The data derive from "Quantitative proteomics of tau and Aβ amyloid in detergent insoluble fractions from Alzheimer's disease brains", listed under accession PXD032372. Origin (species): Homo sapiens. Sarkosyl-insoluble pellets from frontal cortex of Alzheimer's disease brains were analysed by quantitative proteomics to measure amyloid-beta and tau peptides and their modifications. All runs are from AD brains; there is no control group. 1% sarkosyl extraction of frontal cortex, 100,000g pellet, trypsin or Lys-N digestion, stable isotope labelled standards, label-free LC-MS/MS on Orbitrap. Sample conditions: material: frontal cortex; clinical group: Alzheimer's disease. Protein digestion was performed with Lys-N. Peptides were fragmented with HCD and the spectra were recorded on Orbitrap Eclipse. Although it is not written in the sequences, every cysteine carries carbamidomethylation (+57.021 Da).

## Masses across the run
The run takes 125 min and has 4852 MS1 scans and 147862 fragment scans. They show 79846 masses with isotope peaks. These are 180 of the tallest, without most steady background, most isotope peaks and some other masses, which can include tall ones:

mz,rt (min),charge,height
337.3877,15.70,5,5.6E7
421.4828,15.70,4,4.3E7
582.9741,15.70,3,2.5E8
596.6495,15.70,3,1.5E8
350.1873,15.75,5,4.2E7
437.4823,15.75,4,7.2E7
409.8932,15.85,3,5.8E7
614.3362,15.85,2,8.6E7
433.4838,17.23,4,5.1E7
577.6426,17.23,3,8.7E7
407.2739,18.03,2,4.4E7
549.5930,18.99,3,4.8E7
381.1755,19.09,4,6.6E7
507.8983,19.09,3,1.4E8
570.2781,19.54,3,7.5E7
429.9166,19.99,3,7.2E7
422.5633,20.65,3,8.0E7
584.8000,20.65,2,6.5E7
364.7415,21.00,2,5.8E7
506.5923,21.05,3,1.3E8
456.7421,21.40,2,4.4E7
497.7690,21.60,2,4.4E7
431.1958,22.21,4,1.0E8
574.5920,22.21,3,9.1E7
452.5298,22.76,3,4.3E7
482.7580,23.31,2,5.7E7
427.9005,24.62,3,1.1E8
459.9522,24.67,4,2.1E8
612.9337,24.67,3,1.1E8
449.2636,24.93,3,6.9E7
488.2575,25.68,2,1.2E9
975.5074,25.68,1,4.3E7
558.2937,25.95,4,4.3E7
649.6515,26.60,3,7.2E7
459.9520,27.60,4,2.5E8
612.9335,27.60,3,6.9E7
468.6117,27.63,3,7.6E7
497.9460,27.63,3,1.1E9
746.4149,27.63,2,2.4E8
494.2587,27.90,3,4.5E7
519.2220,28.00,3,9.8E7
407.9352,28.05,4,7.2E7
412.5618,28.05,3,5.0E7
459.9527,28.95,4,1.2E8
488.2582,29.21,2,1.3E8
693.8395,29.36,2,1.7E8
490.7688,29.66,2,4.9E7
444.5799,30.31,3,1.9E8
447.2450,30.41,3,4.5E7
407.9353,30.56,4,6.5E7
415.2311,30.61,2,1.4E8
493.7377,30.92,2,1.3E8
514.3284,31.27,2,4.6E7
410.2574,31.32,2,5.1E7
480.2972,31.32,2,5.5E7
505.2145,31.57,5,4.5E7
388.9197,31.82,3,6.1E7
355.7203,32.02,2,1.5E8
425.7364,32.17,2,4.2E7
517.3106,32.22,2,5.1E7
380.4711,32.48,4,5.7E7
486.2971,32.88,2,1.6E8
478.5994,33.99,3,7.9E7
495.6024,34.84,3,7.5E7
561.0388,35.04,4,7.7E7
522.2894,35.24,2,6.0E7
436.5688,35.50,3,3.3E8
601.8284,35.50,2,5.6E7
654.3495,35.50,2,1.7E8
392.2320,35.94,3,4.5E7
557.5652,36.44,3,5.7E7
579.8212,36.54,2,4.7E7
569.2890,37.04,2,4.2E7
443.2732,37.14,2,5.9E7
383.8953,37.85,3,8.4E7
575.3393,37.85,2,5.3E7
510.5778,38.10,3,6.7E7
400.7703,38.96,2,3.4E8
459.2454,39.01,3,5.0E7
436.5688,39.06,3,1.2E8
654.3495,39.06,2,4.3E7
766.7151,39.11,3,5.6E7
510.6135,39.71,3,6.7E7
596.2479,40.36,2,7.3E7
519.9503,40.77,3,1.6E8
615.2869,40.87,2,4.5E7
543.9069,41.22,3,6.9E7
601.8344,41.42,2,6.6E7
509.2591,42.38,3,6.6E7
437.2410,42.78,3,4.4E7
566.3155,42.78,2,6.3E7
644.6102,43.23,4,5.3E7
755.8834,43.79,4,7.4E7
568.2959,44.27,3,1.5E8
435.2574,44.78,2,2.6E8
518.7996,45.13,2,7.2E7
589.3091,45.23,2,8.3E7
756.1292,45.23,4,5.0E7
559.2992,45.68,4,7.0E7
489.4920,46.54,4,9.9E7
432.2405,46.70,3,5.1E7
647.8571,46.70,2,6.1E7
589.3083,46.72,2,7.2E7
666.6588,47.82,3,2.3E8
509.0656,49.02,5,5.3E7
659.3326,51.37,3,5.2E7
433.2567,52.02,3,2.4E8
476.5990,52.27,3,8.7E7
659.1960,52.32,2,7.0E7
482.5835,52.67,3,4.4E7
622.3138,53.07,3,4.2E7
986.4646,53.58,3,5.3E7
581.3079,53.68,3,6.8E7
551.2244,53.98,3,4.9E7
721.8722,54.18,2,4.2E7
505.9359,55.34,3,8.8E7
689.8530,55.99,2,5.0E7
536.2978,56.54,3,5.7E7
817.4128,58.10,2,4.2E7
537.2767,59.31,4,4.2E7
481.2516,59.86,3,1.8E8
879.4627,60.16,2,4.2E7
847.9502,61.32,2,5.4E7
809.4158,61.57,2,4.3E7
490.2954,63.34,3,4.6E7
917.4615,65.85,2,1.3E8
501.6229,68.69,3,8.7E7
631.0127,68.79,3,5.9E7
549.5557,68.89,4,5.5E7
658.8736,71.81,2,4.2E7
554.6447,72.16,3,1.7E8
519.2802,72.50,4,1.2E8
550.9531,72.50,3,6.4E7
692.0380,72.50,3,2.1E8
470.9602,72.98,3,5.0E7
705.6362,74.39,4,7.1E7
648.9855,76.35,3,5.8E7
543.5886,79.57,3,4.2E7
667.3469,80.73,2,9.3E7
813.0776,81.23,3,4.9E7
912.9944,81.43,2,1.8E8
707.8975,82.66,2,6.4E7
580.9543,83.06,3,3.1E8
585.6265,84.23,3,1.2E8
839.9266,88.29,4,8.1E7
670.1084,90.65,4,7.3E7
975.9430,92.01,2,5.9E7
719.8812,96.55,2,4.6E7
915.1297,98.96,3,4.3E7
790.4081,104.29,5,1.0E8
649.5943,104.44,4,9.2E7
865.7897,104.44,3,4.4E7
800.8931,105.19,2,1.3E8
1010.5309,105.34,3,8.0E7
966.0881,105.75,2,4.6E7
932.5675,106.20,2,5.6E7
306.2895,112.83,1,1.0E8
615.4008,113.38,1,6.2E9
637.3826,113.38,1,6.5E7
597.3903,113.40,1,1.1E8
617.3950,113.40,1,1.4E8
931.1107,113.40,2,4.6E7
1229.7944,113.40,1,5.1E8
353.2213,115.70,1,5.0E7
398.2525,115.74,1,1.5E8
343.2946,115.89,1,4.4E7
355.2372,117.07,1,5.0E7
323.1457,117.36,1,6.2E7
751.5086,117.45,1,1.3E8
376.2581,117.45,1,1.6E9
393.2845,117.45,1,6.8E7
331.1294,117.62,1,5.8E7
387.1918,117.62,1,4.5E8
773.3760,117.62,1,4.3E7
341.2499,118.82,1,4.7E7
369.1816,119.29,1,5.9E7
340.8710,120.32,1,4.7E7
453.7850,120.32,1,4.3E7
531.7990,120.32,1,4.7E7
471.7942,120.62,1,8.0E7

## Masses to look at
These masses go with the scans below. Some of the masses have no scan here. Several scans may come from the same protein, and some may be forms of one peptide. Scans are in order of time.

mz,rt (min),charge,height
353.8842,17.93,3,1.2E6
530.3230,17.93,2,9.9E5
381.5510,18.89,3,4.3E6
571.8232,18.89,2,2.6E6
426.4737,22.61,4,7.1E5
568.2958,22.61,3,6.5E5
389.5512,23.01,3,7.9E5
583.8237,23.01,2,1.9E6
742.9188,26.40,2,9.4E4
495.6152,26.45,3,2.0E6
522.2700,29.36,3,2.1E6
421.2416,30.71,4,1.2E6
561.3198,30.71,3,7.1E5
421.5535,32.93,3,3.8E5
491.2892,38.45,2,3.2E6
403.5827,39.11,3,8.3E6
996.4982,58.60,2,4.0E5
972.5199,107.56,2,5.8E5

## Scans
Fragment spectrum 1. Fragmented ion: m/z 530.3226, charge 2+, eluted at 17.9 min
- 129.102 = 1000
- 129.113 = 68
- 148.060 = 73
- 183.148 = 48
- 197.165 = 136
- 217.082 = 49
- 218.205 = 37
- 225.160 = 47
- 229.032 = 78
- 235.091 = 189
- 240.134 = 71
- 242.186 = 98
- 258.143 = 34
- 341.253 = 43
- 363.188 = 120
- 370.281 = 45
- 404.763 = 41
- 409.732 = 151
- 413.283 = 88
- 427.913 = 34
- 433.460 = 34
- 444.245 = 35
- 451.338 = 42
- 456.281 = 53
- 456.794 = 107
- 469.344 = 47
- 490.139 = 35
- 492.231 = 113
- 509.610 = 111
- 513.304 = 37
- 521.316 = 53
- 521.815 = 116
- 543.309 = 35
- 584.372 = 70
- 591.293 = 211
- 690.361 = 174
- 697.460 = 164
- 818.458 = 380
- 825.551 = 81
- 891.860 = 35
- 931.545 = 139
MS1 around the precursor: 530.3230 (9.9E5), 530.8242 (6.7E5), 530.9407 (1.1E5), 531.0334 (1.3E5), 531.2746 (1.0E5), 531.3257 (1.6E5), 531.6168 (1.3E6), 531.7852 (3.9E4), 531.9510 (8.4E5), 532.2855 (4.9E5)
Top candidate: KIKVVEKSE
Confidence in the match: 99%
Protein: Neurofilament heavy polypeptide (NEFH, P12036)
Fragment ions:
- 129.102 = 1000 [?]
- 129.113 = 68 [?]
- 148.060 = 73 [y1]
- 183.148 = 48 [?]
- 197.165 = 136 [?]
- 217.082 = 49 [y2-H2O]
- 218.205 = 37 [?]
- 225.160 = 47 [b2-NH3]
- 229.032 = 78 [?]
- 235.091 = 189 [y2]
- 240.134 = 71 [int(EK-H2O)]
- 242.186 = 98 [b2]
- 258.143 = 34 [int(EK)]
- 341.253 = 43 [int(IKV)]
- 363.188 = 120 [y3]
- 370.281 = 45 [b3]
- 404.763 = 41 [b7-NH3^2]
- 409.732 = 151 [y7^2]
- 413.283 = 88 [b7^2]
- 427.913 = 34 [?]
- 433.460 = 34 [?]
- 444.245 = 35 [int(VEKS)]
- 451.338 = 42 [b4-H2O]
- 456.281 = 53 [int(KVVE)]
- 456.794 = 107 [b8^2]
- 469.344 = 47 [b4]
- 490.139 = 35 [?]
- 492.231 = 113 [y4]
- 509.610 = 111 [?]
- 513.304 = 37 [?]
- 521.316 = 53 [parent-H2O^2]
- 521.815 = 116 [parent-NH3^2]
- 543.309 = 35 [?]
- 584.372 = 70 [?]
- 591.293 = 211 [y5]
- 690.361 = 174 [y6]
- 697.460 = 164 [b6]
- 818.458 = 380 [y7]
- 825.551 = 81 [b7]
- 891.860 = 35 [?]
- 931.545 = 139 [y8]

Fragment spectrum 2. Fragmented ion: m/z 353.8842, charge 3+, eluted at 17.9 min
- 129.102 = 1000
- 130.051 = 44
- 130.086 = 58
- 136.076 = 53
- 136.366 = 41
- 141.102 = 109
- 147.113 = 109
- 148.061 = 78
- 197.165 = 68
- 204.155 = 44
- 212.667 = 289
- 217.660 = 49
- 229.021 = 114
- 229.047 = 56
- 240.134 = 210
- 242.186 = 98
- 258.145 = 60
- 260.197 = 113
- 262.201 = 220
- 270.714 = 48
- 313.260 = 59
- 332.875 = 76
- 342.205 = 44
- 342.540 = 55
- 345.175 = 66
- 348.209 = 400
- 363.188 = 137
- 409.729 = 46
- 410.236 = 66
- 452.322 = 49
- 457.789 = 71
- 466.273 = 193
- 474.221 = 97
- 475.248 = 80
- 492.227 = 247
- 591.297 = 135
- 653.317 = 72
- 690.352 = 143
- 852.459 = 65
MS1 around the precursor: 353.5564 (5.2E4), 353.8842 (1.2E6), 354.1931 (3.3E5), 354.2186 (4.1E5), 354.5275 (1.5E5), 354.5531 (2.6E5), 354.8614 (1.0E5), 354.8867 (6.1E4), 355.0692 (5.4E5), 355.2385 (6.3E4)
The same neutral mass as scan 1, in a different charge state and at about the same time. Shared peaks include scan 1's b2, y1, y3, y4, y5 and y7^2.
Top candidate: KIKVVEKSE
Confidence in the match: 99%
Protein: Neurofilament heavy polypeptide (NEFH, P12036)
Fragment ions:
- 129.102 = 1000 [?]
- 130.051 = 44 [y1-H2O]
- 130.086 = 58 [?]
- 136.076 = 53 [?]
- 136.366 = 41 [?]
- 141.102 = 109 [?]
- 147.113 = 109 [?]
- 148.061 = 78 [y1]
- 197.165 = 68 [?]
- 204.155 = 44 [?]
- 212.667 = 289 [?]
- 217.660 = 49 [?]
- 229.021 = 114 [?]
- 229.047 = 56 [?]
- 240.134 = 210 [?]
- 242.186 = 98 [b2]
- 258.145 = 60 [?]
- 260.197 = 113 [?]
- 262.201 = 220 [?]
- 270.714 = 48 [?]
- 313.260 = 59 [?]
- 332.875 = 76 [?]
- 342.205 = 44 [?]
- 342.540 = 55 [?]
- 345.175 = 66 [y3-H2O]
- 348.209 = 400 [parent-NH3^3]
- 363.188 = 137 [y3]
- 409.729 = 46 [y7^2]
- 410.236 = 66 [?]
- 452.322 = 49 [b4-NH3]
- 457.789 = 71 [?]
- 466.273 = 193 [y8^2]
- 474.221 = 97 [y4-H2O]
- 475.248 = 80 [?]
- 492.227 = 247 [y4]
- 591.297 = 135 [y5]
- 653.317 = 72 [?]
- 690.352 = 143 [?]
- 852.459 = 65 [?]

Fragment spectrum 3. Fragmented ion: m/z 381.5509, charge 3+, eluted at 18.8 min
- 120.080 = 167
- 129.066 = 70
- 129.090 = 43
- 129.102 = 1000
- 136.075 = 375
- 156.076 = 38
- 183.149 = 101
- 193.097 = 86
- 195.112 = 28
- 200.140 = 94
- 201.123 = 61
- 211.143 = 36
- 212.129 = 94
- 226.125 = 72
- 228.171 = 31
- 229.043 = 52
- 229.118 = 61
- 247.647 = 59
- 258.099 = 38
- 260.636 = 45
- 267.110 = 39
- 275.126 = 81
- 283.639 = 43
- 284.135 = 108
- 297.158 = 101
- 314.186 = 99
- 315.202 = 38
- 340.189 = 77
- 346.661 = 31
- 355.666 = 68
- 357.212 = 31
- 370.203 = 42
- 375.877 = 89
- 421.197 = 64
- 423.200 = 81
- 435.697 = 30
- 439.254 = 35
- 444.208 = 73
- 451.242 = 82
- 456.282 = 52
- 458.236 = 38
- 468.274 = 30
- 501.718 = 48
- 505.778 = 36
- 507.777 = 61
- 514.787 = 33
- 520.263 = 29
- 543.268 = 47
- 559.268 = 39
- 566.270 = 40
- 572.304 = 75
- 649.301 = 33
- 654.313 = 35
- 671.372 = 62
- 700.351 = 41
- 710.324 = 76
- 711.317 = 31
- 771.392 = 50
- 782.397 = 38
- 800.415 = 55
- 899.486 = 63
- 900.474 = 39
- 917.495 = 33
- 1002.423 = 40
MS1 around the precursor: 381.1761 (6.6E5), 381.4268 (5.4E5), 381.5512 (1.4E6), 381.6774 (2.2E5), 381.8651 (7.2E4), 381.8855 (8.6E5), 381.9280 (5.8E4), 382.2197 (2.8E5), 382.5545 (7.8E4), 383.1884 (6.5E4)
Top candidate: KVEVKEDAKP
Confidence in the match: 90%
Protein: Neurofilament heavy polypeptide (NEFH, P12036)
Fragment ions:
- 120.080 = 167 [?]
- 129.066 = 70 [?]
- 129.090 = 43 [?]
- 129.102 = 1000 [?]
- 136.075 = 375 [?]
- 156.076 = 38 [?]
- 183.149 = 101 [?]
- 193.097 = 86 [?]
- 195.112 = 28 [?]
- 200.140 = 94 [?]
- 201.123 = 61 [?]
- 211.143 = 36 [b2-NH3]
- 212.129 = 94 [?]
- 226.125 = 72 [?]
- 228.171 = 31 [b2]
- 229.043 = 52 [?]
- 229.118 = 61 [?]
- 247.647 = 59 [?]
- 258.099 = 38 [?]
- 260.636 = 45 [?]
- 267.110 = 39 [?]
- 275.126 = 81 [?]
- 283.639 = 43 [?]
- 284.135 = 108 [?]
- 297.158 = 101 [?]
- 314.186 = 99 [?]
- 315.202 = 38 [y3]
- 340.189 = 77 [b3-NH3]
- 346.661 = 31 [?]
- 355.666 = 68 [?]
- 357.212 = 31 [b3]
- 370.203 = 42 [?]
- 375.877 = 89 [parent-NH3^3]
- 421.197 = 64 [?]
- 423.200 = 81 [?]
- 435.697 = 30 [?]
- 439.254 = 35 [b4-NH3]
- 444.208 = 73 [?]
- 451.242 = 82 [?]
- 456.282 = 52 [b4]
- 458.236 = 38 [y8^2]
- 468.274 = 30 [?]
- 501.718 = 48 [?]
- 505.778 = 36 [b9-NH3^2]
- 507.777 = 61 [y9^2]
- 514.787 = 33 [?]
- 520.263 = 29 [?]
- 543.268 = 47 [?]
- 559.268 = 39 [y5]
- 566.270 = 40 [?]
- 572.304 = 75 [?]
- 649.301 = 33 [?]
- 654.313 = 35 [?]
- 671.372 = 62 [?]
- 700.351 = 41 [?]
- 710.324 = 76 [?]
- 711.317 = 31 [?]
- 771.392 = 50 [?]
- 782.397 = 38 [?]
- 800.415 = 55 [?]
- 899.486 = 63 [b8]
- 900.474 = 39 [?]
- 917.495 = 33 [?]
- 1002.423 = 40 [?]

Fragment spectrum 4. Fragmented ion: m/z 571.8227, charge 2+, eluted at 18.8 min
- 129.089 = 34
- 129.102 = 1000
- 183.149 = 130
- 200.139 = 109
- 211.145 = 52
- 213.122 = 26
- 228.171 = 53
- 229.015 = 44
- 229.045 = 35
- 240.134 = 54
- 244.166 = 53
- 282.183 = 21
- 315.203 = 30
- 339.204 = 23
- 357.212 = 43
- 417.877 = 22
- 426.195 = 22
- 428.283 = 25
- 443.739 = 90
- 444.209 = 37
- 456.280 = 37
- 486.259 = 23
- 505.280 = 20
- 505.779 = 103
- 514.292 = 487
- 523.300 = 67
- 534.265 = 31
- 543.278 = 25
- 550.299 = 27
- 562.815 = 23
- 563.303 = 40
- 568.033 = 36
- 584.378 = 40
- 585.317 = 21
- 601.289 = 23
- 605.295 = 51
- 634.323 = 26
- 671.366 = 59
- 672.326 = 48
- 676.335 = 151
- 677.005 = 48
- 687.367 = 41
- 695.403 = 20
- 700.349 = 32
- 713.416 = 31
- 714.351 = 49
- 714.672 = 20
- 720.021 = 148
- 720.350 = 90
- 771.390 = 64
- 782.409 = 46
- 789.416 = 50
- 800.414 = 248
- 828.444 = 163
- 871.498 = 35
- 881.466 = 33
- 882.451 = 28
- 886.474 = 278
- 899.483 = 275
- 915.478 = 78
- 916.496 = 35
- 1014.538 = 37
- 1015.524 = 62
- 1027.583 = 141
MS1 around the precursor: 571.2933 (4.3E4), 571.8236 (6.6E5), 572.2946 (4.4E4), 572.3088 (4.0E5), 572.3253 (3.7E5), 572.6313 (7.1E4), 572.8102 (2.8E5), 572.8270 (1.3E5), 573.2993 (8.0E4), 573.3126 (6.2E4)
The same neutral mass as scan 3, at another charge and at about the same time. Shared peaks include that scan's b2, b3, b4, b8 and y3.
Top candidate: KVEVKEDAKP
Confidence in the match: 99%
Protein: Neurofilament heavy polypeptide (NEFH, P12036)
Fragment ions:
- 129.089 = 34 [?]
- 129.102 = 1000 [?]
- 183.149 = 130 [?]
- 200.139 = 109 [?]
- 211.145 = 52 [b2-NH3]
- 213.122 = 26 [?]
- 228.171 = 53 [b2]
- 229.015 = 44 [?]
- 229.045 = 35 [?]
- 240.134 = 54 [?]
- 244.166 = 53 [y2]
- 282.183 = 21 [?]
- 315.203 = 30 [y3]
- 339.204 = 23 [b3-H2O]
- 357.212 = 43 [b3]
- 417.877 = 22 [?]
- 426.195 = 22 [?]
- 428.283 = 25 [?]
- 443.739 = 90 [?]
- 444.209 = 37 [int(KEDA)]
- 456.280 = 37 [b4]
- 486.259 = 23 [int(EVKE)]
- 505.280 = 20 [b9-H2O^2]
- 505.779 = 103 [b9-NH3^2]
- 514.292 = 487 [b9^2]
- 523.300 = 67 [?]
- 534.265 = 31 [?]
- 543.278 = 25 [?]
- 550.299 = 27 [?]
- 562.815 = 23 [parent-H2O^2]
- 563.303 = 40 [parent-NH3^2]
- 568.033 = 36 [?]
- 584.378 = 40 [b5]
- 585.317 = 21 [?]
- 601.289 = 23 [?]
- 605.295 = 51 [?]
- 634.323 = 26 [?]
- 671.366 = 59 [?]
- 672.326 = 48 [?]
- 676.335 = 151 [?]
- 677.005 = 48 [?]
- 687.367 = 41 [y6]
- 695.403 = 20 [b6-H2O]
- 700.349 = 32 [?]
- 713.416 = 31 [b6]
- 714.351 = 49 [?]
- 714.672 = 20 [?]
- 720.021 = 148 [?]
- 720.350 = 90 [?]
- 771.390 = 64 [?]
- 782.409 = 46 [?]
- 789.416 = 50 [?]
- 800.414 = 248 [?]
- 828.444 = 163 [b7]
- 871.498 = 35 [?]
- 881.466 = 33 [b8-H2O]
- 882.451 = 28 [b8-NH3]
- 886.474 = 278 [?]
- 899.483 = 275 [b8]
- 915.478 = 78 [y8]
- 916.496 = 35 [?]
- 1014.538 = 37 [y9]
- 1015.524 = 62 [?]
- 1027.583 = 141 [b9]

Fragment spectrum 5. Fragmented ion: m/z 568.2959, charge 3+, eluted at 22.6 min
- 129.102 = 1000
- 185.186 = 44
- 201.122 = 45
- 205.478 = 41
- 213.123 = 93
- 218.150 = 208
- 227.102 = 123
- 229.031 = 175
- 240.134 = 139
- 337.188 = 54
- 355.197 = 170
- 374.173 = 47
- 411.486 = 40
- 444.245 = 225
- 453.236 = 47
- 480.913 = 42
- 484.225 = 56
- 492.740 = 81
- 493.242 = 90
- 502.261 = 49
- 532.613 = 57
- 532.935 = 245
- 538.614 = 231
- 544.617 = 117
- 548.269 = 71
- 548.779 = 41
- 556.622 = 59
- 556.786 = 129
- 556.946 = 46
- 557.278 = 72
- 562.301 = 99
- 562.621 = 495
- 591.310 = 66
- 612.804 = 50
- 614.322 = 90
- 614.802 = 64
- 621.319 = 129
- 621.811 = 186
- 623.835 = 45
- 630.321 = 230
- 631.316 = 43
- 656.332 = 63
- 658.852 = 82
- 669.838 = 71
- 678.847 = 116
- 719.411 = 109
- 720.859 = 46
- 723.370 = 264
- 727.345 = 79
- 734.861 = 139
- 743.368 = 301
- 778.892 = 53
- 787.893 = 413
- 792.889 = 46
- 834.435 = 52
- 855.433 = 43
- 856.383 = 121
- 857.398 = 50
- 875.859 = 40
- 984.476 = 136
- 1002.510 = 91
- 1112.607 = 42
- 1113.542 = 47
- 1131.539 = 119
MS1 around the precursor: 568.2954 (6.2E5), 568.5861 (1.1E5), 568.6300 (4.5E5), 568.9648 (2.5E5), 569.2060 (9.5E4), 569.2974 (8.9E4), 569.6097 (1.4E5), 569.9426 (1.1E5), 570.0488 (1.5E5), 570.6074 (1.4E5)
Top candidate: KEEARSPADKFPEKA
Confidence in the match: 99%
Protein: Neurofilament heavy polypeptide (NEFH, P12036)
Fragment ions:
- 129.102 = 1000 [?]
- 185.186 = 44 [?]
- 201.122 = 45 [y2-NH3]
- 205.478 = 41 [?]
- 213.123 = 93 [?]
- 218.150 = 208 [y2]
- 227.102 = 123 [int(PE)]
- 229.031 = 175 [?]
- 240.134 = 139 [b2-H2O]
- 337.188 = 54 [int(PEK-H2O)]
- 355.197 = 170 [int(PEK)]
- 374.173 = 47 [int(FPE)]
- 411.486 = 40 [?]
- 444.245 = 225 [y4]
- 453.236 = 47 [y8^2]
- 480.913 = 42 [?]
- 484.225 = 56 [b9-NH3^2]
- 492.740 = 81 [b9^2]
- 493.242 = 90 [b9^2 isotope]
- 502.261 = 49 [int(KFPE)]
- 532.613 = 57 [?]
- 532.935 = 245 [?]
- 538.614 = 231 [?]
- 544.617 = 117 [?]
- 548.269 = 71 [b10-NH3^2]
- 548.779 = 41 [?]
- 556.622 = 59 [?]
- 556.786 = 129 [b10^2]
- 556.946 = 46 [?]
- 557.278 = 72 [?]
- 562.301 = 99 [?]
- 562.621 = 495 [parent-NH3^3]
- 591.310 = 66 [y5]
- 612.804 = 50 [?]
- 614.322 = 90 [b5]
- 614.802 = 64 [?]
- 621.319 = 129 [b11-H2O^2]
- 621.811 = 186 [b11-NH3^2]
- 623.835 = 45 [?]
- 630.321 = 230 [b11^2]
- 631.316 = 43 [?]
- 656.332 = 63 [?]
- 658.852 = 82 [y12^2]
- 669.838 = 71 [b12-H2O^2]
- 678.847 = 116 [b12^2]
- 719.411 = 109 [y6]
- 720.859 = 46 [?]
- 723.370 = 264 [y13^2]
- 727.345 = 79 [?]
- 734.861 = 139 [b13-NH3^2]
- 743.368 = 301 [b13^2]
- 778.892 = 53 [y14-H2O^2]
- 787.893 = 413 [y14^2]
- 792.889 = 46 [?]
- 834.435 = 52 [y7]
- 855.433 = 43 [?]
- 856.383 = 121 [?]
- 857.398 = 50 [?]
- 875.859 = 40 [?]
- 984.476 = 136 [b9]
- 1002.510 = 91 [?]
- 1112.607 = 42 [?]
- 1113.542 = 47 [?]
- 1131.539 = 119 [?]

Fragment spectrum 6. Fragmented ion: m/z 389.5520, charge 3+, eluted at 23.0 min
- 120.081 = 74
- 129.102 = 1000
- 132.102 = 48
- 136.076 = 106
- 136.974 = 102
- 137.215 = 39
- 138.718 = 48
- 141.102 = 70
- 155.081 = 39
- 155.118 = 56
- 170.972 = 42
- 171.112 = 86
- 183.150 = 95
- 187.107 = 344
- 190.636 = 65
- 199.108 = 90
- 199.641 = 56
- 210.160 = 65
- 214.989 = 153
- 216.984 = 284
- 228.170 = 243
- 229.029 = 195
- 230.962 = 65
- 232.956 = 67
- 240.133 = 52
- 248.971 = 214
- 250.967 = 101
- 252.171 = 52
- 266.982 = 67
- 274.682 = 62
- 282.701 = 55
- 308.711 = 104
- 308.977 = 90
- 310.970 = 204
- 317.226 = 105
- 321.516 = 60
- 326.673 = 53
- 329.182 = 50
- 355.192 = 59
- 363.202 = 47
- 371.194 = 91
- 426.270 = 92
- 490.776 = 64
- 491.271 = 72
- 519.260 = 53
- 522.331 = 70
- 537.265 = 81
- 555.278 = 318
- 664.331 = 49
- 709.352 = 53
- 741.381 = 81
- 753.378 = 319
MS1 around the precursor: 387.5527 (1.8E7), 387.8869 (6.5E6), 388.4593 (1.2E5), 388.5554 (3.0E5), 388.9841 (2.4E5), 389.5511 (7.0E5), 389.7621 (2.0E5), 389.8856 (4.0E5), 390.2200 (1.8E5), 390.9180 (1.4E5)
Top candidate: KVPTPEKEAPA
Confidence in the match: 90%
Protein: Neurofilament heavy polypeptide (NEFH, P12036)
Fragment ions:
- 120.081 = 74 [?]
- 129.102 = 1000 [?]
- 132.102 = 48 [?]
- 136.076 = 106 [?]
- 136.974 = 102 [?]
- 137.215 = 39 [?]
- 138.718 = 48 [?]
- 141.102 = 70 [?]
- 155.081 = 39 [?]
- 155.118 = 56 [?]
- 170.972 = 42 [?]
- 171.112 = 86 [?]
- 183.150 = 95 [?]
- 187.107 = 344 [y2]
- 190.636 = 65 [?]
- 199.108 = 90 [?]
- 199.641 = 56 [?]
- 210.160 = 65 [b2-H2O]
- 214.989 = 153 [?]
- 216.984 = 284 [?]
- 228.170 = 243 [b2]
- 229.029 = 195 [?]
- 230.962 = 65 [?]
- 232.956 = 67 [?]
- 240.133 = 52 [y3-H2O]
- 248.971 = 214 [?]
- 250.967 = 101 [?]
- 252.171 = 52 [?]
- 266.982 = 67 [?]
- 274.682 = 62 [?]
- 282.701 = 55 [?]
- 308.711 = 104 [?]
- 308.977 = 90 [?]
- 310.970 = 204 [?]
- 317.226 = 105 [?]
- 321.516 = 60 [?]
- 326.673 = 53 [?]
- 329.182 = 50 [?]
- 355.192 = 59 [?]
- 363.202 = 47 [?]
- 371.194 = 91 [y7^2]
- 426.270 = 92 [b4]
- 490.776 = 64 [b9^2]
- 491.271 = 72 [?]
- 519.260 = 53 [?]
- 522.331 = 70 [?]
- 537.265 = 81 [?]
- 555.278 = 318 [?]
- 664.331 = 49 [?]
- 709.352 = 53 [?]
- 741.381 = 81 [y7]
- 753.378 = 319 [?]

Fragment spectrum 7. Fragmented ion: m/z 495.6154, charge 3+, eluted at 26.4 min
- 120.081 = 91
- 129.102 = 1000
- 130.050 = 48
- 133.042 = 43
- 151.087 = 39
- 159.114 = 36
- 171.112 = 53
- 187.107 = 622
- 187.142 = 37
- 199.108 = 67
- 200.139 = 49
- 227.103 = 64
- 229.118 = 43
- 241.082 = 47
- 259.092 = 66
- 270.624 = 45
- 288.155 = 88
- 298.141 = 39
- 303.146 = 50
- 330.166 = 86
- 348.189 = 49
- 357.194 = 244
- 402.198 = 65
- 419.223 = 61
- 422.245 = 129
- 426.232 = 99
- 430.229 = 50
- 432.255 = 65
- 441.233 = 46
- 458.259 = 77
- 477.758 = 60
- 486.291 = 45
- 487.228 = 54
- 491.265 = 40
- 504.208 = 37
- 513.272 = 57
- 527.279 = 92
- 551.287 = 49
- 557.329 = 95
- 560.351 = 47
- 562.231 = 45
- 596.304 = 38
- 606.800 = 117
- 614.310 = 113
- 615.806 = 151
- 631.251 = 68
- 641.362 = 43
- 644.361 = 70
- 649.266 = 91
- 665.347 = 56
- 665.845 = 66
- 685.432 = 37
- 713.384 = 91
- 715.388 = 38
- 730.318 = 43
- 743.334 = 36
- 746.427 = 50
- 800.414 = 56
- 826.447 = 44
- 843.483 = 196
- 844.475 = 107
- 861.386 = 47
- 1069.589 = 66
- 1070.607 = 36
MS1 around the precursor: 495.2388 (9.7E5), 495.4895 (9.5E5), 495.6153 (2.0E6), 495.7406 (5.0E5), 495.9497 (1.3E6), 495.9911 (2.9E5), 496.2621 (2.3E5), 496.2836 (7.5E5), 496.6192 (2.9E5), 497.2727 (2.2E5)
Top candidate: KTLDVKSPEAKTPA
Confidence in the match: 99%
Protein: Neurofilament heavy polypeptide (NEFH, P12036)
Fragment ions:
- 120.081 = 91 [?]
- 129.102 = 1000 [?]
- 130.050 = 48 [?]
- 133.042 = 43 [?]
- 151.087 = 39 [?]
- 159.114 = 36 [?]
- 171.112 = 53 [?]
- 187.107 = 622 [y2]
- 187.142 = 37 [?]
- 199.108 = 67 [?]
- 200.139 = 49 [?]
- 227.103 = 64 [?]
- 229.118 = 43 [?]
- 241.082 = 47 [?]
- 259.092 = 66 [?]
- 270.624 = 45 [?]
- 288.155 = 88 [y3]
- 298.141 = 39 [int(PEA)]
- 303.146 = 50 [?]
- 330.166 = 86 [int(TLD)]
- 348.189 = 49 [y7-H2O^2]
- 357.194 = 244 [y7^2]
- 402.198 = 65 [?]
- 419.223 = 61 [?]
- 422.245 = 129 [?]
- 426.232 = 99 [int(PEAK)]
- 430.229 = 50 [int(DVKS)]
- 432.255 = 65 [?]
- 441.233 = 46 [b4-NH3]
- 458.259 = 77 [b4]
- 477.758 = 60 [?]
- 486.291 = 45 [?]
- 487.228 = 54 [?]
- 491.265 = 40 [b9-NH3^2]
- 504.208 = 37 [?]
- 513.272 = 57 [?]
- 527.279 = 92 [int(PEAKT)]
- 551.287 = 49 [?]
- 557.329 = 95 [b5]
- 560.351 = 47 [?]
- 562.231 = 45 [?]
- 596.304 = 38 [?]
- 606.800 = 117 [?]
- 614.310 = 113 [?]
- 615.806 = 151 [?]
- 631.251 = 68 [?]
- 641.362 = 43 [b12-NH3^2]
- 644.361 = 70 [?]
- 649.266 = 91 [?]
- 665.347 = 56 [?]
- 665.845 = 66 [?]
- 685.432 = 37 [?]
- 713.384 = 91 [y7]
- 715.388 = 38 [?]
- 730.318 = 43 [?]
- 743.334 = 36 [?]
- 746.427 = 50 [?]
- 800.414 = 56 [y8]
- 826.447 = 44 [?]
- 843.483 = 196 [?]
- 844.475 = 107 [?]
- 861.386 = 47 [?]
- 1069.589 = 66 [b10]
- 1070.607 = 36 [?]
Probable second peptide in the scan: KSADCSVEEEPWKREK/4 at m/z 495.24, with b4 402.198, y3 432.255, y4 560.351, b5 562.231, y5 746.427, y6 843.483

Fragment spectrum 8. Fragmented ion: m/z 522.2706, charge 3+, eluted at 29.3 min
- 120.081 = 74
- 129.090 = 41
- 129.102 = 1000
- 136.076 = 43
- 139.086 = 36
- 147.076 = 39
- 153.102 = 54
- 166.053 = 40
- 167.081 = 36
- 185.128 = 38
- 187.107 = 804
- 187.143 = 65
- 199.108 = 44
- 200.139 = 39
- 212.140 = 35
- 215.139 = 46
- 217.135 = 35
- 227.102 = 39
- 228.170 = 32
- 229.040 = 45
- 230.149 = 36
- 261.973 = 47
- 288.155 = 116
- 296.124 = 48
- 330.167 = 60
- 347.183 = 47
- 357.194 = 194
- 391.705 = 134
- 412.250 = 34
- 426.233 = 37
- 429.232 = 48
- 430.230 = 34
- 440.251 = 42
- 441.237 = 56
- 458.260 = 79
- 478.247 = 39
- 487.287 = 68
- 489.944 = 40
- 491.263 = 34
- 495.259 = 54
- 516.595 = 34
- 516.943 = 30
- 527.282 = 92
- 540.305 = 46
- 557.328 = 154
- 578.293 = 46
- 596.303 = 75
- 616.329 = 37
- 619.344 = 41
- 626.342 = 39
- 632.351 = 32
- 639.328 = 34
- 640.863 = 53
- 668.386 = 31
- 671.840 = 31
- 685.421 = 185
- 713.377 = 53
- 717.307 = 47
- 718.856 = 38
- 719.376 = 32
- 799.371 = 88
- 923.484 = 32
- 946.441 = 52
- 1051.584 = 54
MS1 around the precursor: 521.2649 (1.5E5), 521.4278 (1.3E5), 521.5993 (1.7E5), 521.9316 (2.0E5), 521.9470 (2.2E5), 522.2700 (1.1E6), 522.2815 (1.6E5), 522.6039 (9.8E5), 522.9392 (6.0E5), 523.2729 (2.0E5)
Against scan 7, this peptide measures about 79.97 Da heavier. The peaks in common include scan 7's b4, b5, y2, y3, y7 and y7^2.
Top candidate: KTLDVKS[Phospho]PEAKTPA
Confidence in the match: 99%
Protein: Neurofilament heavy polypeptide (NEFH, P12036)
Fragment ions:
- 120.081 = 74 [?]
- 129.090 = 41 [?]
- 129.102 = 1000 [?]
- 136.076 = 43 [?]
- 139.086 = 36 [?]
- 147.076 = 39 [?]
- 153.102 = 54 [?]
- 166.053 = 40 [?]
- 167.081 = 36 [?]
- 185.128 = 38 [?]
- 187.107 = 804 [y2]
- 187.143 = 65 [int(TL-CO)]
- 199.108 = 44 [int(TP)]
- 200.139 = 39 [int(AK)]
- 212.140 = 35 [b2-H2O]
- 215.139 = 46 [int(TL)]
- 217.135 = 35 [?]
- 227.102 = 39 [int(PE)]
- 228.170 = 32 [int(VK)]
- 229.040 = 45 [?]
- 230.149 = 36 [b2]
- 261.973 = 47 [?]
- 288.155 = 116 [y3]
- 296.124 = 48 [?]
- 330.167 = 60 [int(TLD)]
- 347.183 = 47 [?]
- 357.194 = 194 [y7^2]
- 391.705 = 134 [y8-H3PO4^2]
- 412.250 = 34 [?]
- 426.233 = 37 [int(PEAK)]
- 429.232 = 48 [int(TLDV)]
- 430.230 = 34 [int(EAKT)]
- 440.251 = 42 [b4-H2O]
- 441.237 = 56 [b4-NH3]
- 458.260 = 79 [b4]
- 478.247 = 39 [?]
- 487.287 = 68 [y5]
- 489.944 = 40 [?]
- 491.263 = 34 [?]
- 495.259 = 54 [?]
- 516.595 = 34 [parent-NH3^3]
- 516.943 = 30 [?]
- 527.282 = 92 [int(PEAKT)]
- 540.305 = 46 [b5-NH3]
- 557.328 = 154 [b5]
- 578.293 = 46 [?]
- 596.303 = 75 [?]
- 616.329 = 37 [y6]
- 619.344 = 41 [y12-H3PO4^2]
- 626.342 = 39 [?]
- 632.351 = 32 [?]
- 639.328 = 34 [b11^2]
- 640.863 = 53 [b12-H3PO4^2]
- 668.386 = 31 [?]
- 671.840 = 31 [?]
- 685.421 = 185 [b6]
- 713.377 = 53 [y7]
- 717.307 = 47 [?]
- 718.856 = 38 [y13^2]
- 719.376 = 32 [?]
- 799.371 = 88 [?]
- 923.484 = 32 [?]
- 946.441 = 52 [?]
- 1051.584 = 54 [b10-H3PO4]

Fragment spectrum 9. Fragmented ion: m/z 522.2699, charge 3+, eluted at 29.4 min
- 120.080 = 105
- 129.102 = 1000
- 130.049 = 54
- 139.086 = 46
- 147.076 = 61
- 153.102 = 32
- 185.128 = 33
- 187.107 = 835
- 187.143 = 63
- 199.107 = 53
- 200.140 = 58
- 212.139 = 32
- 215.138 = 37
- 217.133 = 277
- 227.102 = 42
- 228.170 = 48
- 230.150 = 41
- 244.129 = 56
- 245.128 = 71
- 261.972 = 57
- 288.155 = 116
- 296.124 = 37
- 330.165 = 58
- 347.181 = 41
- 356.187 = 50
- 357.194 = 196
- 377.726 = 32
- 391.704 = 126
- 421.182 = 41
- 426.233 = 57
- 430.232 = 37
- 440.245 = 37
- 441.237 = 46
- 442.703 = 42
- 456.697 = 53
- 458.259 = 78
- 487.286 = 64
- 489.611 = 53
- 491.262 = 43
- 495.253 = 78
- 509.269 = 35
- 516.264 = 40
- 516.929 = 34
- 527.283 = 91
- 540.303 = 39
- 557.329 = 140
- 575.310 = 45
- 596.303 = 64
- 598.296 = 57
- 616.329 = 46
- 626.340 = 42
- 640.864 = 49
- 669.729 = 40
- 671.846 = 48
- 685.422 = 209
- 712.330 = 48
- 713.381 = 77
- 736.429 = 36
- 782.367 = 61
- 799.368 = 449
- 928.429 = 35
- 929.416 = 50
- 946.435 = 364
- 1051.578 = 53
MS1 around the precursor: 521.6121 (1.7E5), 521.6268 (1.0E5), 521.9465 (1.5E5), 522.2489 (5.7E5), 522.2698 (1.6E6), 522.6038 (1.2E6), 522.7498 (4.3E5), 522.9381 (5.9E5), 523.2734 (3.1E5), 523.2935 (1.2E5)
The same precursor as scan 8 and at about the same time. The peaks in common include that scan's b5, b6, y2, y3, y5, y6, y7 and y7^2.
Top candidate: KTLDVKS[Phospho]PEAKTPA
Confidence in the match: 99%
Protein: Neurofilament heavy polypeptide (NEFH, P12036)
Fragment ions:
- 120.080 = 105 [?]
- 129.102 = 1000 [?]
- 130.049 = 54 [?]
- 139.086 = 46 [?]
- 147.076 = 61 [?]
- 153.102 = 32 [?]
- 185.128 = 33 [?]
- 187.107 = 835 [y2]
- 187.143 = 63 [?]
- 199.107 = 53 [?]
- 200.140 = 58 [?]
- 212.139 = 32 [b2-H2O]
- 215.138 = 37 [?]
- 217.133 = 277 [?]
- 227.102 = 42 [?]
- 228.170 = 48 [?]
- 230.150 = 41 [b2]
- 244.129 = 56 [?]
- 245.128 = 71 [?]
- 261.972 = 57 [?]
- 288.155 = 116 [y3]
- 296.124 = 37 [?]
- 330.165 = 58 [int(TLD)]
- 347.181 = 41 [?]
- 356.187 = 50 [?]
- 357.194 = 196 [y7^2]
- 377.726 = 32 [b7-H3PO4^2]
- 391.704 = 126 [y8-H3PO4^2]
- 421.182 = 41 [?]
- 426.233 = 57 [int(PEAK)]
- 430.232 = 37 [int(EAKT)]
- 440.245 = 37 [b4-H2O]
- 441.237 = 46 [b4-NH3]
- 442.703 = 42 [?]
- 456.697 = 53 [?]
- 458.259 = 78 [b4]
- 487.286 = 64 [y5]
- 489.611 = 53 [parent-H3PO4^3]
- 491.262 = 43 [?]
- 495.253 = 78 [?]
- 509.269 = 35 [?]
- 516.264 = 40 [parent-H2O^3]
- 516.929 = 34 [?]
- 527.283 = 91 [int(PEAKT)]
- 540.303 = 39 [b5-NH3]
- 557.329 = 140 [b5]
- 575.310 = 45 [?]
- 596.303 = 64 [?]
- 598.296 = 57 [?]
- 616.329 = 46 [y6]
- 626.340 = 42 [?]
- 640.864 = 49 [b12-H3PO4^2]
- 669.729 = 40 [?]
- 671.846 = 48 [?]
- 685.422 = 209 [b6]
- 712.330 = 48 [?]
- 713.381 = 77 [y7]
- 736.429 = 36 [?]
- 782.367 = 61 [?]
- 799.368 = 449 [?]
- 928.429 = 35 [?]
- 929.416 = 50 [?]
- 946.435 = 364 [?]
- 1051.578 = 53 [b10-H3PO4]

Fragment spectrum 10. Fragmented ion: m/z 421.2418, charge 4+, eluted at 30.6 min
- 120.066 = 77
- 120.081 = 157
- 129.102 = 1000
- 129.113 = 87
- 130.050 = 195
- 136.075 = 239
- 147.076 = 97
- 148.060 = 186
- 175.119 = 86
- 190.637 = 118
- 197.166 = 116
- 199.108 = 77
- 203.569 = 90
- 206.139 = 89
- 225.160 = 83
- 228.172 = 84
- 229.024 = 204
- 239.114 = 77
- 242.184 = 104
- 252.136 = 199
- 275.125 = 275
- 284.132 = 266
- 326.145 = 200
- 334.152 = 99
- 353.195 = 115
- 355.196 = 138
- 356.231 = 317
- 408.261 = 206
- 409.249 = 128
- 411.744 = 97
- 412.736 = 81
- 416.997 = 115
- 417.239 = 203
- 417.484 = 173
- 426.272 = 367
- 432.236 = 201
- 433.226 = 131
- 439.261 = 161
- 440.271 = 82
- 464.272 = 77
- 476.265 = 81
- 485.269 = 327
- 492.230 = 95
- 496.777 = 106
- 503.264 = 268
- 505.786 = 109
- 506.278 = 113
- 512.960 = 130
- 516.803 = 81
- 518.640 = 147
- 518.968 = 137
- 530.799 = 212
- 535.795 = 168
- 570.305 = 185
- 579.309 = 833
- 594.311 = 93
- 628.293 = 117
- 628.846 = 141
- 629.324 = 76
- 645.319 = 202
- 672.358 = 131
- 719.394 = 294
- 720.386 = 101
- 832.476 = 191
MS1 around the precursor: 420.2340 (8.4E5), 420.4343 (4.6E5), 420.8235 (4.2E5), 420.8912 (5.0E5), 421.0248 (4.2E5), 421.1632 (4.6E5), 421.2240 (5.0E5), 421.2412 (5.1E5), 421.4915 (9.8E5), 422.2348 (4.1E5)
Top candidate: KIPSVSTHIKVKSEE
Confidence in the match: 99%
Protein: Neurofilament heavy polypeptide (NEFH, P12036)
Fragment ions:
- 120.066 = 77 [?]
- 120.081 = 157 [?]
- 129.102 = 1000 [?]
- 129.113 = 87 [?]
- 130.050 = 195 [y1-H2O]
- 136.075 = 239 [?]
- 147.076 = 97 [?]
- 148.060 = 186 [y1]
- 175.119 = 86 [?]
- 190.637 = 118 [?]
- 197.166 = 116 [?]
- 199.108 = 77 [?]
- 203.569 = 90 [?]
- 206.139 = 89 [?]
- 225.160 = 83 [b2-NH3]
- 228.172 = 84 [?]
- 229.024 = 204 [?]
- 239.114 = 77 [?]
- 242.184 = 104 [b2]
- 252.136 = 199 [?]
- 275.125 = 275 [?]
- 284.132 = 266 [?]
- 326.145 = 200 [int(STH)]
- 334.152 = 99 [?]
- 353.195 = 115 [?]
- 355.196 = 138 [?]
- 356.231 = 317 [?]
- 408.261 = 206 [b4-H2O]
- 409.249 = 128 [b4-NH3]
- 411.744 = 97 [?]
- 412.736 = 81 [?]
- 416.997 = 115 [?]
- 417.239 = 203 [?]
- 417.484 = 173 [?]
- 426.272 = 367 [b4]
- 432.236 = 201 [?]
- 433.226 = 131 [?]
- 439.261 = 161 [?]
- 440.271 = 82 [b12^3]
- 464.272 = 77 [?]
- 476.265 = 81 [y8-H2O^2]
- 485.269 = 327 [y8^2]
- 492.230 = 95 [y4]
- 496.777 = 106 [?]
- 503.264 = 268 [?]
- 505.786 = 109 [?]
- 506.278 = 113 [?]
- 512.960 = 130 [?]
- 516.803 = 81 [?]
- 518.640 = 147 [?]
- 518.968 = 137 [?]
- 530.799 = 212 [?]
- 535.795 = 168 [y9^2]
- 570.305 = 185 [y10-H2O^2]
- 579.309 = 833 [y10^2]
- 594.311 = 93 [?]
- 628.293 = 117 [?]
- 628.846 = 141 [y11^2]
- 629.324 = 76 [?]
- 645.319 = 202 [?]
- 672.358 = 131 [y12^2]
- 719.394 = 294 [y6]
- 720.386 = 101 [?]
- 832.476 = 191 [y7]

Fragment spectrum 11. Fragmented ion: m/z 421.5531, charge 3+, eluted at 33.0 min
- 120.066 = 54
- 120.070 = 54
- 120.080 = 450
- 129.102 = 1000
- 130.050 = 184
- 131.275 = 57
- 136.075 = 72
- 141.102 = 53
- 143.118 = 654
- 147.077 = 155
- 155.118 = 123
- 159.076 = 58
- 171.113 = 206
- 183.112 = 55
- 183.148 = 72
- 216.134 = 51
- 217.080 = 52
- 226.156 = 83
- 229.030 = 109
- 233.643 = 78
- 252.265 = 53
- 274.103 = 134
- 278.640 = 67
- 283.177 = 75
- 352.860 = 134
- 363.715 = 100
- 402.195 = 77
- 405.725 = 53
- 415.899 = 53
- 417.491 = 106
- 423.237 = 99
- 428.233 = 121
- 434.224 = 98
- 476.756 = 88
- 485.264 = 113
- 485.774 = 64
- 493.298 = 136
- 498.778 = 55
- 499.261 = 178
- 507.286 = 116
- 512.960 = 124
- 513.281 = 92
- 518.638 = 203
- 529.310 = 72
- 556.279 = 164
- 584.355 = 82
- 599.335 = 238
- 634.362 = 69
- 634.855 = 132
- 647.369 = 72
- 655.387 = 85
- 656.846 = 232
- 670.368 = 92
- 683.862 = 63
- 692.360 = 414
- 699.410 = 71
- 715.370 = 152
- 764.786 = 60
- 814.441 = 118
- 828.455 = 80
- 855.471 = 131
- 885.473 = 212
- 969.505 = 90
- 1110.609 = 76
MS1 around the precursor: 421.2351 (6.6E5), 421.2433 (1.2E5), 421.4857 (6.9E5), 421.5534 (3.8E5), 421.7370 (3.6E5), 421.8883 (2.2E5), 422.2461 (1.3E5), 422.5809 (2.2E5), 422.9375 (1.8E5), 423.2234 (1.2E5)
Top candidate: KRLADAAENFQ
Confidence in the match: 99%
Protein: Voltage-dependent calcium channel subunit alpha-2/delta-2 (CACNA2D2, Q9NY47)
Fragment ions:
- 120.066 = 54 [?]
- 120.070 = 54 [?]
- 120.080 = 450 [immonium F]
- 129.102 = 1000 [?]
- 130.050 = 184 [y1-NH3]
- 131.275 = 57 [?]
- 136.075 = 72 [?]
- 141.102 = 53 [?]
- 143.118 = 654 [?]
- 147.077 = 155 [y1]
- 155.118 = 123 [?]
- 159.076 = 58 [?]
- 171.113 = 206 [?]
- 183.112 = 55 [?]
- 183.148 = 72 [?]
- 216.134 = 51 [?]
- 217.080 = 52 [?]
- 226.156 = 83 [?]
- 229.030 = 109 [?]
- 233.643 = 78 [?]
- 252.265 = 53 [?]
- 274.103 = 134 [?]
- 278.640 = 67 [?]
- 283.177 = 75 [?]
- 352.860 = 134 [?]
- 363.715 = 100 [b7^2]
- 402.195 = 77 [?]
- 405.725 = 53 [?]
- 415.899 = 53 [?]
- 417.491 = 106 [?]
- 423.237 = 99 [?]
- 428.233 = 121 [b8^2]
- 434.224 = 98 [?]
- 476.756 = 88 [?]
- 485.264 = 113 [b9^2]
- 485.774 = 64 [?]
- 493.298 = 136 [?]
- 498.778 = 55 [?]
- 499.261 = 178 [?]
- 507.286 = 116 [?]
- 512.960 = 124 [?]
- 513.281 = 92 [?]
- 518.638 = 203 [?]
- 529.310 = 72 [?]
- 556.279 = 164 [?]
- 584.355 = 82 [b5]
- 599.335 = 238 [?]
- 634.362 = 69 [?]
- 634.855 = 132 [?]
- 647.369 = 72 [?]
- 655.387 = 85 [b6]
- 656.846 = 232 [?]
- 670.368 = 92 [?]
- 683.862 = 63 [?]
- 692.360 = 414 [?]
- 699.410 = 71 [?]
- 715.370 = 152 [?]
- 764.786 = 60 [?]
- 814.441 = 118 [?]
- 828.455 = 80 [?]
- 855.471 = 131 [b8]
- 885.473 = 212 [?]
- 969.505 = 90 [b9]
- 1110.609 = 76 [?]

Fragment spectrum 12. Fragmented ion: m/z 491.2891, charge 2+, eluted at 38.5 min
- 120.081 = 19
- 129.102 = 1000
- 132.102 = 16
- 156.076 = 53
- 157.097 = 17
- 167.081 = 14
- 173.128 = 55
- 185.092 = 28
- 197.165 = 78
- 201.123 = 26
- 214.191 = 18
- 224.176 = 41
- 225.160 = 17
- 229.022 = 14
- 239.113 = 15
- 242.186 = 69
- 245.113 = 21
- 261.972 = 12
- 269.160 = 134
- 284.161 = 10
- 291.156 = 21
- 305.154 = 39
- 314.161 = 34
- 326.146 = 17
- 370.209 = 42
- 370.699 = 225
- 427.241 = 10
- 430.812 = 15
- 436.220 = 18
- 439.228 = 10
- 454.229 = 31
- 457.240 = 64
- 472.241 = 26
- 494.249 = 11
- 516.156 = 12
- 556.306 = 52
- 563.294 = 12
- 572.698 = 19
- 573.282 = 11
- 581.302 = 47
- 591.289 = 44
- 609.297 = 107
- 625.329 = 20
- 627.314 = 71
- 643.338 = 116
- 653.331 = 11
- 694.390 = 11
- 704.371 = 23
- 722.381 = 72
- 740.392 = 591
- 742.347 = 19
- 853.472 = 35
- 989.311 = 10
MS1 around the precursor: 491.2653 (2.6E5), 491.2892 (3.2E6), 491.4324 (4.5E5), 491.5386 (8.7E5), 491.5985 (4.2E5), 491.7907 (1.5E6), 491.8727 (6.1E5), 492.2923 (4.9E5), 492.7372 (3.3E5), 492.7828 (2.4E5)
Top candidate: KIPSVSTHI
Confidence in the match: 99%
Protein: Neurofilament heavy polypeptide (NEFH, P12036)
Fragment ions:
- 120.081 = 19 [?]
- 129.102 = 1000 [?]
- 132.102 = 16 [y1]
- 156.076 = 53 [?]
- 157.097 = 17 [int(PS-CO)]
- 167.081 = 14 [int(PS-H2O)]
- 173.128 = 55 [?]
- 185.092 = 28 [int(PS)]
- 197.165 = 78 [?]
- 201.123 = 26 [?]
- 214.191 = 18 [a2]
- 224.176 = 41 [b2-H2O]
- 225.160 = 17 [b2-NH3]
- 229.022 = 14 [?]
- 239.113 = 15 [int(TH)]
- 242.186 = 69 [b2]
- 245.113 = 21 [?]
- 261.972 = 12 [?]
- 269.160 = 134 [y2]
- 284.161 = 10 [int(PSV)]
- 291.156 = 21 [?]
- 305.154 = 39 [?]
- 314.161 = 34 [?]
- 326.146 = 17 [int(STH)]
- 370.209 = 42 [y3]
- 370.699 = 225 [y7^2]
- 427.241 = 10 [y8^2]
- 430.812 = 15 [?]
- 436.220 = 18 [?]
- 439.228 = 10 [y4-H2O]
- 454.229 = 31 [?]
- 457.240 = 64 [y4]
- 472.241 = 26 [int(PSVST)]
- 494.249 = 11 [?]
- 516.156 = 12 [?]
- 556.306 = 52 [y5]
- 563.294 = 12 [?]
- 572.698 = 19 [?]
- 573.282 = 11 [?]
- 581.302 = 47 [?]
- 591.289 = 44 [?]
- 609.297 = 107 [int(PSVSTH)]
- 625.329 = 20 [y6-H2O]
- 627.314 = 71 [?]
- 643.338 = 116 [y6]
- 653.331 = 11 [?]
- 694.390 = 11 [?]
- 704.371 = 23 [?]
- 722.381 = 72 [y7-H2O]
- 740.392 = 591 [y7]
- 742.347 = 19 [?]
- 853.472 = 35 [y8]
- 989.311 = 10 [?]

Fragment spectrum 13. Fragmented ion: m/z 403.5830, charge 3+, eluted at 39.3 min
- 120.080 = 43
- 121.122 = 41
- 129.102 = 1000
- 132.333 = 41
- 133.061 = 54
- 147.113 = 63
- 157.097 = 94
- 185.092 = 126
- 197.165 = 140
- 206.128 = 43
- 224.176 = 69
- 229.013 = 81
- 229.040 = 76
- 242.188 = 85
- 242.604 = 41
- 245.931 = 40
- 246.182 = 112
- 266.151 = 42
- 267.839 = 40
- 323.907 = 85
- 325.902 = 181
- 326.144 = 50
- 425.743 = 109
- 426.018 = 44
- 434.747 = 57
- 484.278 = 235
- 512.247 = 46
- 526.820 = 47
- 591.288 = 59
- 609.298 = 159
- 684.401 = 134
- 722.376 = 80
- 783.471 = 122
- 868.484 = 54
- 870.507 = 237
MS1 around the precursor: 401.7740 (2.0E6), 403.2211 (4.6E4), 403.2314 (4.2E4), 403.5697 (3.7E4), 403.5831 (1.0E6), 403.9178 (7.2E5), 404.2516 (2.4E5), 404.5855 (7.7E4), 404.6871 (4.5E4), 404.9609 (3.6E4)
Against scan 12, this peptide measures about 227.16 Da heavier. The peaks in common include scan 12's b2. Moved by the same mass, divided by the ion's charge: scan 12's y4 to 684.401 (y6 here), y5 to 783.471 (y7 here), y6 to 870.507 (y8 here), y7^2 to 484.278 (y9^2 here).
Top candidate: KIPSVSTHIKV
Confidence in the match: 99%
Protein: Neurofilament heavy polypeptide (NEFH, P12036)
Fragment ions:
- 120.080 = 43 [?]
- 121.122 = 41 [?]
- 129.102 = 1000 [?]
- 132.333 = 41 [?]
- 133.061 = 54 [?]
- 147.113 = 63 [?]
- 157.097 = 94 [?]
- 185.092 = 126 [?]
- 197.165 = 140 [?]
- 206.128 = 43 [?]
- 224.176 = 69 [b2-H2O]
- 229.013 = 81 [?]
- 229.040 = 76 [?]
- 242.188 = 85 [b2]
- 242.604 = 41 [?]
- 245.931 = 40 [?]
- 246.182 = 112 [y2]
- 266.151 = 42 [?]
- 267.839 = 40 [?]
- 323.907 = 85 [?]
- 325.902 = 181 [?]
- 326.144 = 50 [int(STH)]
- 425.743 = 109 [b8^2]
- 426.018 = 44 [?]
- 434.747 = 57 [?]
- 484.278 = 235 [y9^2]
- 512.247 = 46 [?]
- 526.820 = 47 [?]
- 591.288 = 59 [?]
- 609.298 = 159 [int(PSVSTH)]
- 684.401 = 134 [y6]
- 722.376 = 80 [?]
- 783.471 = 122 [y7]
- 868.484 = 54 [?]
- 870.507 = 237 [y8]

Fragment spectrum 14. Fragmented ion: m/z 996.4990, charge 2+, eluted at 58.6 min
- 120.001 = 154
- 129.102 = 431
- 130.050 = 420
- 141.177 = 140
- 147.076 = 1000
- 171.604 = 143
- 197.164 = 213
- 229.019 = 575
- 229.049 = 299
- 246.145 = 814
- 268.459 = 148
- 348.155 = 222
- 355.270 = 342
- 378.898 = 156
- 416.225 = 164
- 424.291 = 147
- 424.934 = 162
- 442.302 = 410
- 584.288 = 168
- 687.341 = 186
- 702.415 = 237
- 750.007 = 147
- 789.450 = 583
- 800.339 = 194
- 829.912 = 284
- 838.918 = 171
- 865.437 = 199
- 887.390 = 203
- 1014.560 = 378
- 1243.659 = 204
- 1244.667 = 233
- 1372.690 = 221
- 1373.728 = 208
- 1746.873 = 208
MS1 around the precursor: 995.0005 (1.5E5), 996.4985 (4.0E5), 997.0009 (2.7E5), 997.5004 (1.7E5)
Top candidate: KLLSPYSPQTQETDSAVQ
Confidence in the match: 99%
Protein: Disco-interacting protein 2 homolog B (DIP2B, Q9P265)
Fragment ions:
- 120.001 = 154 [?]
- 129.102 = 431 [?]
- 130.050 = 420 [y1-NH3]
- 141.177 = 140 [?]
- 147.076 = 1000 [y1]
- 171.604 = 143 [?]
- 197.164 = 213 [?]
- 229.019 = 575 [?]
- 229.049 = 299 [?]
- 246.145 = 814 [y2]
- 268.459 = 148 [?]
- 348.155 = 222 [int(SPY)]
- 355.270 = 342 [b3]
- 378.898 = 156 [?]
- 416.225 = 164 [?]
- 424.291 = 147 [b4-H2O]
- 424.934 = 162 [?]
- 442.302 = 410 [b4]
- 584.288 = 168 [?]
- 687.341 = 186 [?]
- 702.415 = 237 [b6]
- 750.007 = 147 [?]
- 789.450 = 583 [b7]
- 800.339 = 194 [?]
- 829.912 = 284 [?]
- 838.918 = 171 [?]
- 865.437 = 199 [?]
- 887.390 = 203 [?]
- 1014.560 = 378 [b9]
- 1243.659 = 204 [b11]
- 1244.667 = 233 [b11 isotope]
- 1372.690 = 221 [?]
- 1373.728 = 208 [?]
- 1746.873 = 208 [?]

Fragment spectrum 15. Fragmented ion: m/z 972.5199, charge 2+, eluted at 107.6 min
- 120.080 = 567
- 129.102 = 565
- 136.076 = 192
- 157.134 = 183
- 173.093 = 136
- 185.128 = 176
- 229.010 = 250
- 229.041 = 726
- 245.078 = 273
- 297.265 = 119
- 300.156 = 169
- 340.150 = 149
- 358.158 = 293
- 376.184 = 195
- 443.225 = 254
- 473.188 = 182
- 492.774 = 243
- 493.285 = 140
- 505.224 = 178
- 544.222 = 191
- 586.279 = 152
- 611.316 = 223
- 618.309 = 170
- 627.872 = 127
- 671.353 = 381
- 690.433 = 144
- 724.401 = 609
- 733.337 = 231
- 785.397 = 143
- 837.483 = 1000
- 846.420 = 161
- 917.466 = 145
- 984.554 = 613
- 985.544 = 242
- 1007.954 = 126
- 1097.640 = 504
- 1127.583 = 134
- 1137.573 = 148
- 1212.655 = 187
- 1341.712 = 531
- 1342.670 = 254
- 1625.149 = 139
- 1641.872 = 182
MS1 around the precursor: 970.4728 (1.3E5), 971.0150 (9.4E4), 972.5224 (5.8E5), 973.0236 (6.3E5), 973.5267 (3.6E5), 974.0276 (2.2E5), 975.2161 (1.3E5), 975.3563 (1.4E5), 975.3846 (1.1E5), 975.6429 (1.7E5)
Top candidate: KENAPAIIFIDEIDAIAT
Confidence in the match: 99%
Protein: 26S proteasome regulatory subunit 6B (PSMC4, P43686)
Fragment ions:
- 120.080 = 567 [immonium F]
- 129.102 = 565 [?]
- 136.076 = 192 [?]
- 157.134 = 183 [int(AI-CO)]
- 173.093 = 136 [y2-H2O]
- 185.128 = 176 [int(AI)]
- 229.010 = 250 [?]
- 229.041 = 726 [?]
- 245.078 = 273 [int(DE)]
- 297.265 = 119 [?]
- 300.156 = 169 [int(IDA)]
- 340.150 = 149 [int(IDE-H2O)]
- 358.158 = 293 [int(IDE)]
- 376.184 = 195 [int(FID)]
- 443.225 = 254 [b4]
- 473.188 = 182 [int(DEID)]
- 492.774 = 243 [b9^2]
- 493.285 = 140 [?]
- 505.224 = 178 [?]
- 544.222 = 191 [?]
- 586.279 = 152 [?]
- 611.316 = 223 [b6]
- 618.309 = 170 [?]
- 627.872 = 127 [?]
- 671.353 = 381 [b12^2]
- 690.433 = 144 [?]
- 724.401 = 609 [b7]
- 733.337 = 231 [?]
- 785.397 = 143 [b14^2]
- 837.483 = 1000 [b8]
- 846.420 = 161 [?]
- 917.466 = 145 [?]
- 984.554 = 613 [b9]
- 985.544 = 242 [?]
- 1007.954 = 126 [?]
- 1097.640 = 504 [b10]
- 1127.583 = 134 [?]
- 1137.573 = 148 [?]
- 1212.655 = 187 [b11]
- 1341.712 = 531 [b12]
- 1342.670 = 254 [?]
- 1625.149 = 139 [?]
- 1641.872 = 182 [?]

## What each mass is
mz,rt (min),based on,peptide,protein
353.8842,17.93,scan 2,KIKVVEKSE,NEFH
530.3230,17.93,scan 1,KIKVVEKSE,NEFH
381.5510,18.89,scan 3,KVEVKEDAKP,NEFH
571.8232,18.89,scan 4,KVEVKEDAKP,NEFH
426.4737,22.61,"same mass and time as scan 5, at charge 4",KEEARSPADKFPEKA,NEFH
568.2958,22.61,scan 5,KEEARSPADKFPEKA,NEFH
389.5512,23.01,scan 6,KVPTPEKEAPA,NEFH
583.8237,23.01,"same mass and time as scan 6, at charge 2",KVPTPEKEAPA,NEFH
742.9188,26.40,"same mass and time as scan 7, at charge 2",KTLDVKSPEAKTPA,NEFH
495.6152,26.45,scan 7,KTLDVKSPEAKTPA,NEFH
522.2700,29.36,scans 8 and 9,KTLDVKS[Phospho]PEAKTPA,NEFH
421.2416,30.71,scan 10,KIPSVSTHIKVKSEE,NEFH
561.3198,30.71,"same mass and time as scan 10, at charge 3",KIPSVSTHIKVKSEE,NEFH
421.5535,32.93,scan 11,KRLADAAENFQ,CACNA2D2
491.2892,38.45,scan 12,KIPSVSTHI,NEFH
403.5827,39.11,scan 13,KIPSVSTHIKV,NEFH
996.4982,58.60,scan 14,KLLSPYSPQTQETDSAVQ,DIP2B
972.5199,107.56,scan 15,KENAPAIIFIDEIDAIAT,PSMC4

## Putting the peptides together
- Scans 1, 2, 3, 4, 5, 6, 7, 8, 9, 10, 12 and 13: 8 peptides of Neurofilament heavy polypeptide (NEFH, P12036). These scans cover residues 428-451, 757-785 and 902-922 of its 1020 residues.